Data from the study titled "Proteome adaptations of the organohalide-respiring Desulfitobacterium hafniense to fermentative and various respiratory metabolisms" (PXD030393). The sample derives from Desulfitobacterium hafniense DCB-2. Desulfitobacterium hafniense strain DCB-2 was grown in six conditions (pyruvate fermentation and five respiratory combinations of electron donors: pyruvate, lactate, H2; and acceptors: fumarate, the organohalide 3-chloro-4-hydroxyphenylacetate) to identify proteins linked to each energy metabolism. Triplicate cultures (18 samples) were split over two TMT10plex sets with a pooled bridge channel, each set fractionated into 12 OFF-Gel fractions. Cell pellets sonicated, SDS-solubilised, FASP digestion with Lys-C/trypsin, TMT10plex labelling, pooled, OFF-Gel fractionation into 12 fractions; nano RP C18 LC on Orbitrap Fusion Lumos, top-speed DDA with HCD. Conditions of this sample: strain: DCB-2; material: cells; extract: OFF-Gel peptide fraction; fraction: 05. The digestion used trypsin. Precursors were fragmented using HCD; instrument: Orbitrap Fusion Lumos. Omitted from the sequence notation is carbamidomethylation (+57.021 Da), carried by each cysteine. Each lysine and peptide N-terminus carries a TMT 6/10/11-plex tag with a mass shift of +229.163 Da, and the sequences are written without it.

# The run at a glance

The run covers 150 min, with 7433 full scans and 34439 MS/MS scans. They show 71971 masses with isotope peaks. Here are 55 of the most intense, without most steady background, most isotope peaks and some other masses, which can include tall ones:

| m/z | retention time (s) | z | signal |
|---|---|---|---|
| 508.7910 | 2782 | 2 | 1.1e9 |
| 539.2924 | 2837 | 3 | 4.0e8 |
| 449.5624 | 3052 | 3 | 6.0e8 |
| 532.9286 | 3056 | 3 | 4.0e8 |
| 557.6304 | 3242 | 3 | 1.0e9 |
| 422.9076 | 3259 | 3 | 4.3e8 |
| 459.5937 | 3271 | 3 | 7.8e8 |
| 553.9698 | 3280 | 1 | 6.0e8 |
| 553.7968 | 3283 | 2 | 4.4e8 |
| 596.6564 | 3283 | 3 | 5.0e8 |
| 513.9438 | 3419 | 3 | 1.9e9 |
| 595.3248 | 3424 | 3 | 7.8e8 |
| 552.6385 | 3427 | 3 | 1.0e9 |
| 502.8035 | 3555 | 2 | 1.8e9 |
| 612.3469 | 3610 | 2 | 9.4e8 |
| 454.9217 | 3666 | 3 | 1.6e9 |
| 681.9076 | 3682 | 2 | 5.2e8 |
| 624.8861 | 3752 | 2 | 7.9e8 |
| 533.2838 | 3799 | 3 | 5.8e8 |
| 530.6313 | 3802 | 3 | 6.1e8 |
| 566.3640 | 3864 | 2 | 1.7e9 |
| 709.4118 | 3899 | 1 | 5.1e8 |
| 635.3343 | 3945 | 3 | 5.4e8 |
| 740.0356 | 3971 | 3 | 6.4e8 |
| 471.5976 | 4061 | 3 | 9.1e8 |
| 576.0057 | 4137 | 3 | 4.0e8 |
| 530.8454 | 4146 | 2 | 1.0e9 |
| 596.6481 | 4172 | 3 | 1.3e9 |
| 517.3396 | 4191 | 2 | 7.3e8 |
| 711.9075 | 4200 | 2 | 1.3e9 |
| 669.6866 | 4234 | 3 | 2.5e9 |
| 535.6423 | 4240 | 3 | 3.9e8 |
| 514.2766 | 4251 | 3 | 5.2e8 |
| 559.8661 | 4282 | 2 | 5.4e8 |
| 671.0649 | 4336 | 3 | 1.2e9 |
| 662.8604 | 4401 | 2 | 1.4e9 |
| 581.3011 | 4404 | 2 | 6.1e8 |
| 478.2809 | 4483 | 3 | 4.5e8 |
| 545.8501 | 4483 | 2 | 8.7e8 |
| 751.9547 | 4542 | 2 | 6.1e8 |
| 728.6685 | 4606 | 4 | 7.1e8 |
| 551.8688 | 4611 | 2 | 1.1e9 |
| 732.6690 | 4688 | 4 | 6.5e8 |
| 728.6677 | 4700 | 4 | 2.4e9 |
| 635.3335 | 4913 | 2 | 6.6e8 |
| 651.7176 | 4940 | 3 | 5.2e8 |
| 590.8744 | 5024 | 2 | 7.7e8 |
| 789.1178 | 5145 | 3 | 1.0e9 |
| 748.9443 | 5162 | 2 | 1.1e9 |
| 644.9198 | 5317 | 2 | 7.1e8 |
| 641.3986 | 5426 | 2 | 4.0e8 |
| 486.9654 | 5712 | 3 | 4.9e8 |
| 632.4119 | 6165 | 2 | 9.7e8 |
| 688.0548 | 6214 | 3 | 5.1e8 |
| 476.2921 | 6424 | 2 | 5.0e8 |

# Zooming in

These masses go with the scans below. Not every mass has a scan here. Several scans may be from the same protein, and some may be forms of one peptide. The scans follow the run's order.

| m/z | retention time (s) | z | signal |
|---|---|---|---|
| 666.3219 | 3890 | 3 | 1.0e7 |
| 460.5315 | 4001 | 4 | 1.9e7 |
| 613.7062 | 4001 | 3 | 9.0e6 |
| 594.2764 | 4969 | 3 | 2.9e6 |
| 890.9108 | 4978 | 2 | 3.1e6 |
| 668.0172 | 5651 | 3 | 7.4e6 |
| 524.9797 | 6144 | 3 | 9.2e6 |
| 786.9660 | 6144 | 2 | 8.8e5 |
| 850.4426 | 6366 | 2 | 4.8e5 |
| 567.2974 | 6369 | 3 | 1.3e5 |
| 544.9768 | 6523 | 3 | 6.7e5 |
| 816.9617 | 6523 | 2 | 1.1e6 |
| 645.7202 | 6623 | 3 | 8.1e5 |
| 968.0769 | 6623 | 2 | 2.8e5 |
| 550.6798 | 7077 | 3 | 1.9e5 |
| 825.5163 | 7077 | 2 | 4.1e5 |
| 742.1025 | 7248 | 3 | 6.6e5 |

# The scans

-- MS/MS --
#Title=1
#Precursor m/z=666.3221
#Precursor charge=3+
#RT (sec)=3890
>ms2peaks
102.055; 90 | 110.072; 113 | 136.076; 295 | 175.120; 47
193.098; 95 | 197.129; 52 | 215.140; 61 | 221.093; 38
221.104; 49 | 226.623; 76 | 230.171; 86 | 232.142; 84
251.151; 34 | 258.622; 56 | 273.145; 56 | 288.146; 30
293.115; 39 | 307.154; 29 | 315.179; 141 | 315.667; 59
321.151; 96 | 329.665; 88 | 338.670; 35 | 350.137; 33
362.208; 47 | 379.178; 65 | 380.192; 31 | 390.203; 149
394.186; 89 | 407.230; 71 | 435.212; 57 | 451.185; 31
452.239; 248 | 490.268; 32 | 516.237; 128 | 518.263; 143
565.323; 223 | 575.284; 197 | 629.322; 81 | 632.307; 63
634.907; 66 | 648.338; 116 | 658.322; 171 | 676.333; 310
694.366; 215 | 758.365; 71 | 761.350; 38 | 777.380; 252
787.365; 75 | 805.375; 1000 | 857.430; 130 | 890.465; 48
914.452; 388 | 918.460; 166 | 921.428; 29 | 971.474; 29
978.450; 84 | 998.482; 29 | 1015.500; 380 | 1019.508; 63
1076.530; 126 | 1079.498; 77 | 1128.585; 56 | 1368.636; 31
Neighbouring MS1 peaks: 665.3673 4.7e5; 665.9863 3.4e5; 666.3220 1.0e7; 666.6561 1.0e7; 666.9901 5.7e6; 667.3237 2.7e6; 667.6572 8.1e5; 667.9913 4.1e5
Peak identities: y1 +R (175.12), y2 +G (232.14), y3 +M(+15.99) (379.18), y4 +H (516.24), y4^2 (258.62), y5 +I (629.32), y6 +E (758.37), y7 +Y (921.43), y8 +G (978.45), y9 +T (1079.50), b1 +C (390.20), b2 +Q (518.26), b3 +G (575.28), b4 +T (676.33), b5 +E (805.38), b6 +I (918.46), b7 +T (1019.51), b8 +G (1076.53), b10 +YE (1368.64), y3-CH4SO (315.18), y4-CH4SO (452.24), y4-CH4SO^2 (226.62), y5-CH4SO (565.32), y6-CH4SO (694.37), y7-CH4SO (857.43), y8-CH4SO (914.45), y9-CH4SO (1015.50), y10-CH4SO (1128.59), b4-H2O (658.32), b5-H2O (787.37), a1 (362.21), a2 (490.27), a4 (648.34), a5 (777.38), a6 (890.47), GY-CO internal (193.10), IT-H2O internal (197.13), IT internal (215.14), GY internal (221.09), IH internal (251.15), YE internal (293.12), GYE internal (350.14), EIH internal (380.19), TGYE internal (451.19), immonium E (102.06), immonium H (110.07), immonium Y (136.08), cleaved tag (230.17)
Best candidate: CQGTEITGYEIHM(+15.99)GR [confident, 99%]

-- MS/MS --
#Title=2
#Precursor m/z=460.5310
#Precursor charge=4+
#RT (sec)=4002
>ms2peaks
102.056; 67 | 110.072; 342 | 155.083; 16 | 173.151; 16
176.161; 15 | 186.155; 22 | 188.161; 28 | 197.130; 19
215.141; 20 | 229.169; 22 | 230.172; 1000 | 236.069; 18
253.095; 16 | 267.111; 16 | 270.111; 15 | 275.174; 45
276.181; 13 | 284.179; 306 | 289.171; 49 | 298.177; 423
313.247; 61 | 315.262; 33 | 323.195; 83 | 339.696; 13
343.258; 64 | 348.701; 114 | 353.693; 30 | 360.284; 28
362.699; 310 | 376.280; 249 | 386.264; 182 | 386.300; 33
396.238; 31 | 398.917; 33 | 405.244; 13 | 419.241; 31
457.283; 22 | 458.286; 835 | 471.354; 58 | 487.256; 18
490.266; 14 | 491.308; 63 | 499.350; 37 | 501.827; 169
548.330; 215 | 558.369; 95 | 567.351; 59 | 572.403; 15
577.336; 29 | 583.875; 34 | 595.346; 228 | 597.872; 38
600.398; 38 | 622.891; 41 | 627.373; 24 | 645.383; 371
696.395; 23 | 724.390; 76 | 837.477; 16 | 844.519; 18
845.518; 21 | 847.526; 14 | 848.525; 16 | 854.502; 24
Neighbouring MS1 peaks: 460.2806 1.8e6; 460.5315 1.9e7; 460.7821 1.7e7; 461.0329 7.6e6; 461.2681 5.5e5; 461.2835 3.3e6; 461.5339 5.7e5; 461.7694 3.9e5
Peak identities: y1 +K (376.28), y2 +D (491.31), y3 +G (548.33), y4 +P (645.38), y4^2 (323.20), y5^2 +K (501.83), y6^2 +L (558.37), y7^2 +E (622.89), b1 +L (343.26), b2 +D (458.29), b3 +H (595.35), b3^2 (298.18), b4 +E (724.39), b4^2 (362.70), b5 +L (837.48), b5^2 (419.24), b6^2 +K (597.87), b6^3 (398.92), y4-H2O (627.37), b3-H2O (577.34), b3-H2O^2 (289.17), b4-H2O^2 (353.69), a1 (315.26), a3 (567.35), a4 (696.40), PG internal (155.08), DH internal (253.10), HE internal (267.11), PGD internal (270.11), LK internal (471.35), ELK internal (600.40), immonium E (102.06), immonium H (110.07), cleaved tag (230.17)
Best candidate: LDHELKPGDK [confident, 99%]

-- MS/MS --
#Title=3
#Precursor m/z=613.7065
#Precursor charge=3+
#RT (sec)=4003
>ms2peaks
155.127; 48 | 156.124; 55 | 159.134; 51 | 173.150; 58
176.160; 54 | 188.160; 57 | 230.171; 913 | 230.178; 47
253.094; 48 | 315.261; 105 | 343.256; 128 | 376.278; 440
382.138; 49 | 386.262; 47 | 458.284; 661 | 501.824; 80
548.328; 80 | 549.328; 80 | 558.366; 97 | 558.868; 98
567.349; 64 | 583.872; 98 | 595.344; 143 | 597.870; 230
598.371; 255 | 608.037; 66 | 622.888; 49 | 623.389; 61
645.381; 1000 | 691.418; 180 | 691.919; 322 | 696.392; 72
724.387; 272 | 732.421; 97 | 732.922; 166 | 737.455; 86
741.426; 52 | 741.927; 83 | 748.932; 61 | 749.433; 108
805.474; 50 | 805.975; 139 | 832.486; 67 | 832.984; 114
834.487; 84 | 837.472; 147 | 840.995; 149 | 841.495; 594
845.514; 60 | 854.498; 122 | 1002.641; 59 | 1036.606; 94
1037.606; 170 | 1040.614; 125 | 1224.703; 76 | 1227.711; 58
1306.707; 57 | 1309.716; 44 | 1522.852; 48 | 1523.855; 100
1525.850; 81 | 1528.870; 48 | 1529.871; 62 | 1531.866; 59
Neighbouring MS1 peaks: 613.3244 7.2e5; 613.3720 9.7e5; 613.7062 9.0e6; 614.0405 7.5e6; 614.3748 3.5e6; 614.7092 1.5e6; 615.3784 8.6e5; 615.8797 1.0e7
The same neutral mass as scan 2, in a different charge state and at about the same time. Shared peaks include that scan's b5, b6^2, y1, y3, y4, y5^2, y6^2 and y7^2.
Peak identities: y1 +K (376.28), y3 +GD (548.33), y4 +P (645.38), y5 +K (1002.64), y5^2 (501.82), y6^2 +L (558.37), y7^2 +E (622.89), y8^2 +H (691.42), y9^2 +D (748.93), b1 +L (343.26), b2 +D (458.28), b3 +H (595.34), b4 +E (724.39), b5 +L (837.47), b6^2 +K (597.87), b9^2 +PGD (732.42), a1 (315.26), a3 (567.35), a4 (696.39), p-NH3^3 (608.04), DH internal (253.09), DHE internal (382.14), HELK internal (737.46), cleaved tag (230.17), y6^2 iso1 (558.87), b6^2 iso1 (598.37), y7^2 iso1 (623.39), b9^2 iso1 (732.92), y9^2 iso1 (749.43)
Best candidate: LDHELKPGDK [confident, 99%]

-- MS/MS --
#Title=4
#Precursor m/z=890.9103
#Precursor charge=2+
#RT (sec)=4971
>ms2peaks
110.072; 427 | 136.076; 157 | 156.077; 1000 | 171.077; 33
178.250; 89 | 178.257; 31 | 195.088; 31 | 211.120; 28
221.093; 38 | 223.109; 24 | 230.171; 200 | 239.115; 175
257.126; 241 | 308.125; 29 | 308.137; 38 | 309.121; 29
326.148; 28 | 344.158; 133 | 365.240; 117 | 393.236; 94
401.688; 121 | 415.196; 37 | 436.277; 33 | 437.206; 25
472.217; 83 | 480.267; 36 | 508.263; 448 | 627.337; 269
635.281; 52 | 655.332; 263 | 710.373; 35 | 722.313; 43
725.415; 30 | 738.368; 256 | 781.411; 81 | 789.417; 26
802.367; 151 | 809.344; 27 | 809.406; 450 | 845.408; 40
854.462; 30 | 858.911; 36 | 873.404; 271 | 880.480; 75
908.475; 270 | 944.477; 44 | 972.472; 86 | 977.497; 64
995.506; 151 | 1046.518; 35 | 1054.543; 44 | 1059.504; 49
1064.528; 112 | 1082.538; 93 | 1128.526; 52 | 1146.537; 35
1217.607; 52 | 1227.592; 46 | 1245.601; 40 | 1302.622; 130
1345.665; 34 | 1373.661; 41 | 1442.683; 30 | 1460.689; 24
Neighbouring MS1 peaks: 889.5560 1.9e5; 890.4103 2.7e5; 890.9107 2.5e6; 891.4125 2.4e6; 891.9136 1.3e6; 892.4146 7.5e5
Peak identities: y1 +H (156.08), y2 +T (257.13), y3 +S (344.16), y4 +A (415.20), y5 +G (472.22), y6 +Y (635.28), y7 +S (722.31), y8 +S (809.34), b1 +Y (393.24), b2 +D (508.26), b3 +F (655.33), b4 +M(+15.99) (802.37), b5 +A (873.40), b6 +V (972.47), b7 +S (1059.50), b8 +S (1146.54), y2-H2O (239.12), y3-H2O (326.15), b4-CH4SO (738.37), b5-CH4SO (809.41), b6-CH4SO (908.48), b7-CH4SO (995.51), b8-CH4SO (1082.54), b8-H2O (1128.53), b9-CH4SO (1245.60), b10-CH4SO (1302.62), b11-CH4SO (1373.66), b12-CH4SO (1460.69), a1 (365.24), a2 (480.27), a3 (627.34), a5 (845.41), a6 (944.48), p-CH4SO^2 (858.91), YG internal (221.09), SYG internal (308.13), VSSY internal (437.21), immonium H (110.07), immonium Y (136.08), cleaved tag (230.17)
Best candidate: YDFM(+15.99)AVSSYGASTH [confident, 99%]

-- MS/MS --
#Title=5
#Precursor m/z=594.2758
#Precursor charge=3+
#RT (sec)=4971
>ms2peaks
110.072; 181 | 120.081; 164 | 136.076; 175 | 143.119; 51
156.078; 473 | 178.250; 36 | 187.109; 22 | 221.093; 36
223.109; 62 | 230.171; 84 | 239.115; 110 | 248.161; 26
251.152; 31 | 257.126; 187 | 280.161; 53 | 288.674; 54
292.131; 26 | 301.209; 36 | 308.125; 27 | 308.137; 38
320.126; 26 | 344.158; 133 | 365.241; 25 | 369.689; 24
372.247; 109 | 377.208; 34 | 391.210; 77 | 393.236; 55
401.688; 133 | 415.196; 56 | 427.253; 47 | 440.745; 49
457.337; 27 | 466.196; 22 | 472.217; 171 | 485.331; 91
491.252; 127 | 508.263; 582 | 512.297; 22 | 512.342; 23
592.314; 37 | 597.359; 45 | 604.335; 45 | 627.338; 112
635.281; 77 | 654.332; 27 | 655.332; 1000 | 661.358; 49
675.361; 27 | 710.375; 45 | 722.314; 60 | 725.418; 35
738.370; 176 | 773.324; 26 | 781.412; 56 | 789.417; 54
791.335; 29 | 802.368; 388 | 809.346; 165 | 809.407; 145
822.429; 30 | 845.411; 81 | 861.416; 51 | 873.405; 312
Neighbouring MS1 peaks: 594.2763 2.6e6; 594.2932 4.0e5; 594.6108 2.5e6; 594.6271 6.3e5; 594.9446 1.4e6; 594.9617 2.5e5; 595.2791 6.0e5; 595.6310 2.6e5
The same neutral mass as scan 4, at another charge and at about the same time. Recurring here: that scan's y1, y2, y3, y4, y5, y6, y7 and y8.
Peak identities: y1 +H (156.08), y2 +T (257.13), y3 +S (344.16), y4 +A (415.20), y5 +G (472.22), y6 +Y (635.28), y7 +S (722.31), y8 +S (809.35), b1 +Y (393.24), b2 +D (508.26), b3 +F (655.33), b4 +M(+15.99) (802.37), b5 +A (873.41), y2-H2O (239.12), y8-H2O (791.34), b4-CH4SO (738.37), b5-CH4SO (809.41), a1 (365.24), a3 (627.34), a5 (845.41), VS internal (187.11), YG internal (221.09), YGA internal (292.13), SYG internal (308.13), immonium H (110.07), immonium F (120.08), immonium Y (136.08), cleaved tag (230.17)
Best candidate: YDFM(+15.99)AVSSYGASTH [confident, 99%]

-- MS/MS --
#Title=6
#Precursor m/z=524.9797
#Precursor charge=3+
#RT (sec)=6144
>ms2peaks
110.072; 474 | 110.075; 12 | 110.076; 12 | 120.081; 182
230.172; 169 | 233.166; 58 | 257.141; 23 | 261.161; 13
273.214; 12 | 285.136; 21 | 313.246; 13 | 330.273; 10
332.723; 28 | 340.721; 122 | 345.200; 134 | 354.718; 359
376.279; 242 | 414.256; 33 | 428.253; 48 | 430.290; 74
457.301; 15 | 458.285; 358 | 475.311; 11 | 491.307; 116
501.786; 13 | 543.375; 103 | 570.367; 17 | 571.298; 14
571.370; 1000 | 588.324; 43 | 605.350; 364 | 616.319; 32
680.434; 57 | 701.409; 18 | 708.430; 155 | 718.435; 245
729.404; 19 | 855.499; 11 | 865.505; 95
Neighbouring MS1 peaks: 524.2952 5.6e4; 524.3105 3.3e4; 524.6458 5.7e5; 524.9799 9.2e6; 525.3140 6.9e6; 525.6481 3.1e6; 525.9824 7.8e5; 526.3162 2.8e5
Peak identities: y1 +K (376.28), y2 +D (491.31), y3 +N (605.35), y4 +L (718.44), y5 +F (865.51), y6^2 +H (501.79), b1 +D (345.20), b2 +L (458.29), b3 +L (571.37), b4 +H (708.43), b4^2 (354.72), b5 +F (855.50), b5^2 (428.25), y3-NH3 (588.32), y4-NH3 (701.41), a2 (430.29), a3 (543.38), a4 (680.43), FL-CO internal (233.17), HF-CO internal (257.14), FL internal (261.16), HF internal (285.14), immonium H (110.07), immonium F (120.08), cleaved tag (230.17)
Best candidate: DLLHFLNDK [confident, 99%]

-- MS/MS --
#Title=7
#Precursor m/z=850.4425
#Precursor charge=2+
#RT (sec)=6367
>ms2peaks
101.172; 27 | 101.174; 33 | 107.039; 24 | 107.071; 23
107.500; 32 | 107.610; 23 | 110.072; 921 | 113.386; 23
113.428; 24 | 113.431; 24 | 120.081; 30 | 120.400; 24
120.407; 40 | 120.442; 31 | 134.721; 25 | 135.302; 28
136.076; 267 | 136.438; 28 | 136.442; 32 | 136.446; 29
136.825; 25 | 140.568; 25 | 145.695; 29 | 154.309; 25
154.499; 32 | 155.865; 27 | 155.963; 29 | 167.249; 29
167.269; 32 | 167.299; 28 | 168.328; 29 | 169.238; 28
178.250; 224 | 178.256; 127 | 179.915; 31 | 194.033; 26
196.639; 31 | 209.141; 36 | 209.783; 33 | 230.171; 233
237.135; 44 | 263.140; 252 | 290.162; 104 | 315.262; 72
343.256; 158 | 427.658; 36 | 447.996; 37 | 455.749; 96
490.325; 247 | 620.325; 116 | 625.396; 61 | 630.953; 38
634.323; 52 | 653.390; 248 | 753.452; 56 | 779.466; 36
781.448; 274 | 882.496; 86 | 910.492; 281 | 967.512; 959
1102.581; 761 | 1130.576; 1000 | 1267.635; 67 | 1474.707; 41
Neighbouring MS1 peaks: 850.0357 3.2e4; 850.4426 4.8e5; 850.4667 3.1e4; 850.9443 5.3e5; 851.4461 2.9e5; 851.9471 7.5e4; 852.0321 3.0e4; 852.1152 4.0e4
Peak identities: y2 +PF (263.14), b1 +I (343.26), b2 +F (490.33), b3 +Y (653.39), b4 +Q (781.45), b5 +E (910.49), b6 +G (967.51), b7 +Y (1130.58), b8 +H (1267.64), b8^2 (634.32), a1 (315.26), a3 (625.40), a4 (753.45), a5 (882.50), a7 (1102.58), HV-CO internal (209.14), HV internal (237.14), immonium H (110.07), immonium F (120.08), immonium Y (136.08), cleaved tag (230.17)
Best candidate: IFYQEGYHVAPF [confident, 99%]

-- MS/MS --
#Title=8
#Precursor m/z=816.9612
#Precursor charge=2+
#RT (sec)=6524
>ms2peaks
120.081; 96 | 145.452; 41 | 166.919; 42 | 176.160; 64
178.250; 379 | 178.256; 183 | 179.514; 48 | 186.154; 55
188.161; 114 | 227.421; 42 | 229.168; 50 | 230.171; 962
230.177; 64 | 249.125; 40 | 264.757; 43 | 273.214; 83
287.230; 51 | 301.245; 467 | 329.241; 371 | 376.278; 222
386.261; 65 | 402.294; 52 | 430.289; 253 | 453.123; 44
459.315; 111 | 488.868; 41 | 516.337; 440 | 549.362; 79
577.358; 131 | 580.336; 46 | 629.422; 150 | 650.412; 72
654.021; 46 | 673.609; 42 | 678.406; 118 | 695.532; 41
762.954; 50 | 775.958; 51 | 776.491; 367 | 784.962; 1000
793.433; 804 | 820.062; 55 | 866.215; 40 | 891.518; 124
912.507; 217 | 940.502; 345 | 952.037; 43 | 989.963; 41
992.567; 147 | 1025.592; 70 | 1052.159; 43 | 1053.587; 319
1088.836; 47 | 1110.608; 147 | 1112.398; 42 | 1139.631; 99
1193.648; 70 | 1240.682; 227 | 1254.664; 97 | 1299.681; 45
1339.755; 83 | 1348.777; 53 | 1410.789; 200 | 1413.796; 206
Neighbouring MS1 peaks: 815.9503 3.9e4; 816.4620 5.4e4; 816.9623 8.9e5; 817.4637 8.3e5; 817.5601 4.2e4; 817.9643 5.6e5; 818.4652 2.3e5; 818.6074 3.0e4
Peak identities: y1 +K (376.28), y3 +GM(+15.99) (580.34), b1 +V (329.24), b2 +T (430.29), b3 +F (577.36), b4 +T (678.41), b5 +D (793.43), b6 +F (940.50), b7 +L (1053.59), b8 +G (1110.61), y2-CH4SO (459.32), y3-CH4SO (516.34), y4-CH4SO (629.42), y5-CH4SO (776.49), y6-CH4SO (891.52), y7-CH4SO (992.57), y8-CH4SO (1139.63), y9-CH4SO (1240.68), b9-CH4SO (1193.65), a1 (301.25), a2 (402.29), a3 (549.36), a4 (650.41), a6 (912.51), a7 (1025.59), p-CH4SO^2 (784.96), immonium F (120.08), cleaved tag (230.17)
Best candidate: VTFTDFLGM(+15.99)K [confident, 99%]

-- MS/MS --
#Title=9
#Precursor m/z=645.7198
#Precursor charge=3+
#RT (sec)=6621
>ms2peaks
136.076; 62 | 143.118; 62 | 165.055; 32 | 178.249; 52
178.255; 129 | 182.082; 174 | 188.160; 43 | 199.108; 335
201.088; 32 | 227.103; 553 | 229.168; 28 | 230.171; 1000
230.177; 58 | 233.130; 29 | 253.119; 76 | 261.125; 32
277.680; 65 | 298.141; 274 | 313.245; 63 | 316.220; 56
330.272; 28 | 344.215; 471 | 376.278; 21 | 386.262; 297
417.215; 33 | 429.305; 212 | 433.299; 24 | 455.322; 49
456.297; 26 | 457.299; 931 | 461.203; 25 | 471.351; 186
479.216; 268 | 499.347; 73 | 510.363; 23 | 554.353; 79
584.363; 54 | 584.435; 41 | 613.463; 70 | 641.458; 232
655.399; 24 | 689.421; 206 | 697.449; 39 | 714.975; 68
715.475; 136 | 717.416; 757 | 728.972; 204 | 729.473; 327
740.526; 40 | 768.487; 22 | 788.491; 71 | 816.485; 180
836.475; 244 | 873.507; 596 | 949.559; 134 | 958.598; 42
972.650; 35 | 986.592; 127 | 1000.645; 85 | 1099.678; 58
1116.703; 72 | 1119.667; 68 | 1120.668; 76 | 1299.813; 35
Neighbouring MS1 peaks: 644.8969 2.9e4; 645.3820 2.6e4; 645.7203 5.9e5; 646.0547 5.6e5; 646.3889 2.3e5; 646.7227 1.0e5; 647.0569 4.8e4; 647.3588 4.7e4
Peak identities: y1 +Y (182.08), y2 +A (253.12), y4 +PE (479.22), y5 +K (836.48), y6 +L (949.56), y8 +GI (1119.67), b1 +N (344.22), b2 +L (457.30), b3 +P (554.35), b4 +Y (717.42), b5 +V (816.49), b6 +G (873.51), b7 +I (986.59), b8 +L (1099.68), b9^2 +K (728.97), y4-H2O (461.20), b10-H2O^2 (768.49), a1 (316.22), a2 (429.31), a4 (689.42), a5 (788.49), a7 (958.60), PE-CO internal (199.11), EA internal (201.09), PE internal (227.10), PY-CO internal (233.13), PY internal (261.13), PEA internal (298.14), PYVG internal (417.22), KP internal (455.32), LK internal (471.35), KPE internal (584.36), ILK internal (584.44), GILK internal (641.46), KPEA internal (655.40), LKPE internal (697.45), immonium Y (136.08), cleaved tag (230.17), b9^2 iso1 (729.47), y8 iso1 (1120.67)
Best candidate: NLPYVGILKPEAY [confident, 99%]

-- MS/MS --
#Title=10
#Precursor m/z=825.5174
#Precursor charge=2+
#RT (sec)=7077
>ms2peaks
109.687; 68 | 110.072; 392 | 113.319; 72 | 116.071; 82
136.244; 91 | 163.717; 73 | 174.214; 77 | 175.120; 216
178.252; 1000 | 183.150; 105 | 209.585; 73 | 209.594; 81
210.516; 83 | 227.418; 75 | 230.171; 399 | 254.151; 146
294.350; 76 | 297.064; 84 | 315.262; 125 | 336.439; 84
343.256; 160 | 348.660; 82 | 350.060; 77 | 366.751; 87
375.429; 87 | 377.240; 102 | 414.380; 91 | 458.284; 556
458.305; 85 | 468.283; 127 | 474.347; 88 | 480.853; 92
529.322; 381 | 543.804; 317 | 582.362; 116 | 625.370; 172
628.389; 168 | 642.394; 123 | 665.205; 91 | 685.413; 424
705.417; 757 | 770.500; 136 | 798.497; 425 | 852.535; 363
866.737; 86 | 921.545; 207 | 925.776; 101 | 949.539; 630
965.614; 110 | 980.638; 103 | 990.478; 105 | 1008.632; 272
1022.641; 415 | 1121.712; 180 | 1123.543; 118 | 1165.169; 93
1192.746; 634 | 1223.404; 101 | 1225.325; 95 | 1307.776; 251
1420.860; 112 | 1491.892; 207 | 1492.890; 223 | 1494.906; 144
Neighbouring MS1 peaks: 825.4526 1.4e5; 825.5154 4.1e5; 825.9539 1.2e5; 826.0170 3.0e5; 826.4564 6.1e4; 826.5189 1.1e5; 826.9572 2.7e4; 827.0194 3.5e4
Peak identities: y1 +R (175.12), y6 (642.39), y8 +PL (852.54), y9 +L (965.61), y10 +G (1022.64), y11 +V (1121.71), y12 +A (1192.75), y13 +D (1307.78), b1 +L (343.26), b2 +D (458.28), b3 +A (529.32), b4 +V (628.39), b5 +G (685.41), b6 +L (798.50), b8 +PL (1008.63), y6-NH3 (625.37), a1 (315.26), a6 (770.50), a8 (980.64), PGV internal (254.15), PGVTL internal (468.28), cleaved tag (230.17)
Best candidate: LDAVGLPLPGVTLR [confident, 99%]

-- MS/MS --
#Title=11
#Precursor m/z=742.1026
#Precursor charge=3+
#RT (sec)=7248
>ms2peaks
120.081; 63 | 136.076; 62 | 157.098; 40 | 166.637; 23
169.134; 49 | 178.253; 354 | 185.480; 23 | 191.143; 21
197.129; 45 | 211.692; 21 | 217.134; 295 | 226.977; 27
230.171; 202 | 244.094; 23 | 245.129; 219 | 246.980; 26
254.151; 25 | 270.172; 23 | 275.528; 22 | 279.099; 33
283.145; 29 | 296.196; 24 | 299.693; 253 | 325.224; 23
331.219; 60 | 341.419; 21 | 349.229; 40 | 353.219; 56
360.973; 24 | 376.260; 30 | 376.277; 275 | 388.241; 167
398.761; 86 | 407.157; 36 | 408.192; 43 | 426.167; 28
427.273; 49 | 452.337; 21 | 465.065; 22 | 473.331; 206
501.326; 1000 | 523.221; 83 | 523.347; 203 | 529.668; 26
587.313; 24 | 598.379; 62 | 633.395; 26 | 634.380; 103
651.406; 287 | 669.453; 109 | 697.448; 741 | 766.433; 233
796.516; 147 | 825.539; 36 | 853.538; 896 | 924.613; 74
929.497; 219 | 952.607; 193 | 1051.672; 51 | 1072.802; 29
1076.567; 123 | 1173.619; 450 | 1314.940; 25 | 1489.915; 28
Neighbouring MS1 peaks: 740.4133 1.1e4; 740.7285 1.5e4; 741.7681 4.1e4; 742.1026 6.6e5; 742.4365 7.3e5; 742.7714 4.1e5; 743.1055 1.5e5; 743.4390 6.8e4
Peak identities: y1 +K (376.28), y2 +F (523.35), y3 +Q (651.41), y4 +D (766.43), y5 +Y (929.50), y6 +F (1076.57), y7 +P (1173.62), y7^2 (587.31), b1 +T (331.22), b2 +G (388.24), b3 +I (501.33), b4 +P (598.38), b5 +V (697.45), b6 +V (796.52), b7 +G (853.54), b8 +V (952.61), b9 +V (1051.67), y3-H2O (633.40), y3-NH3 (634.38), a3 (473.33), a5 (669.45), a7 (825.54), a8 (924.61), VG internal (157.10), PV-CO internal (169.13), PV internal (197.13), PF-CO internal (217.13), DQ internal (244.09), PF internal (245.13), YD internal (279.10), PVV internal (296.20), PVVG internal (353.22), YDQ internal (407.16), PFY internal (408.19), FYD internal (426.17), PFYD internal (523.22), immonium F (120.08), immonium Y (136.08), cleaved tag (230.17)
Best candidate: TGIPVVGVVPFYDQFK [confident, 99%]

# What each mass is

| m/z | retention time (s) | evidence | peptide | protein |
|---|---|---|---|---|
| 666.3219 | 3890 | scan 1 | CQGTEITGYEIHM(+15.99)GR | cobQ |
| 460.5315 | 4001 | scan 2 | LDHELKPGDK | Cell division protein (B8FYU4) |
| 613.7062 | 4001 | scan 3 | LDHELKPGDK | Cell division protein (B8FYU4) |
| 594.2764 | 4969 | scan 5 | YDFM(+15.99)AVSSYGASTH | Hypoxanthine phosphoribosyltransferase (B8FNW6) |
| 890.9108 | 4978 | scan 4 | YDFM(+15.99)AVSSYGASTH | Hypoxanthine phosphoribosyltransferase (B8FNW6) |
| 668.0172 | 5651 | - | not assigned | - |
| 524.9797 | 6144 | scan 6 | DLLHFLNDK | Cell division protein (B8FYU4) |
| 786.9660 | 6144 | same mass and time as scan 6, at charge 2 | DLLHFLNDK | Cell division protein (B8FYU4) |
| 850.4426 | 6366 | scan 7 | IFYQEGYHVAPF | cobQ |
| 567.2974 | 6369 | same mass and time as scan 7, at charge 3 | IFYQEGYHVAPF | cobQ |
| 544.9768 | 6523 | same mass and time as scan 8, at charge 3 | VTFTDFLGM(+15.99)K | Cell division protein (B8FYU4) |
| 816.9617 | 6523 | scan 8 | VTFTDFLGM(+15.99)K | Cell division protein (B8FYU4) |
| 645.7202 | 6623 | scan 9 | NLPYVGILKPEAY | Hypoxanthine phosphoribosyltransferase (B8FNW6) |
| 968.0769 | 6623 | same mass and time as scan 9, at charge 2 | NLPYVGILKPEAY | Hypoxanthine phosphoribosyltransferase (B8FNW6) |
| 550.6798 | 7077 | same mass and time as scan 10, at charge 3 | LDAVGLPLPGVTLR | menE |
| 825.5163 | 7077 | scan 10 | LDAVGLPLPGVTLR | menE |
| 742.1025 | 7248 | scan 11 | TGIPVVGVVPFYDQFK | cobQ |

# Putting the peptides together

- Scans 1, 7 and 11: 3 peptides of Cobyric acid synthase (cobQ, B8G242). These scans cover residues 31-42, 222-237 and 402-416 of its 514 residues.
- Scans 2, 3, 6 and 8: 3 peptides of Cell division protein (Dhaf_2994, B8FYU4). These scans cover residues 270-279, 456-465 and 535-543 of its 704 residues.
- Scans 4, 5 and 9: 2 peptides of Hypoxanthine phosphoribosyltransferase (Dhaf_1437, B8FNW6). These scans cover residues 61-74 and 165-177 of its 181 residues.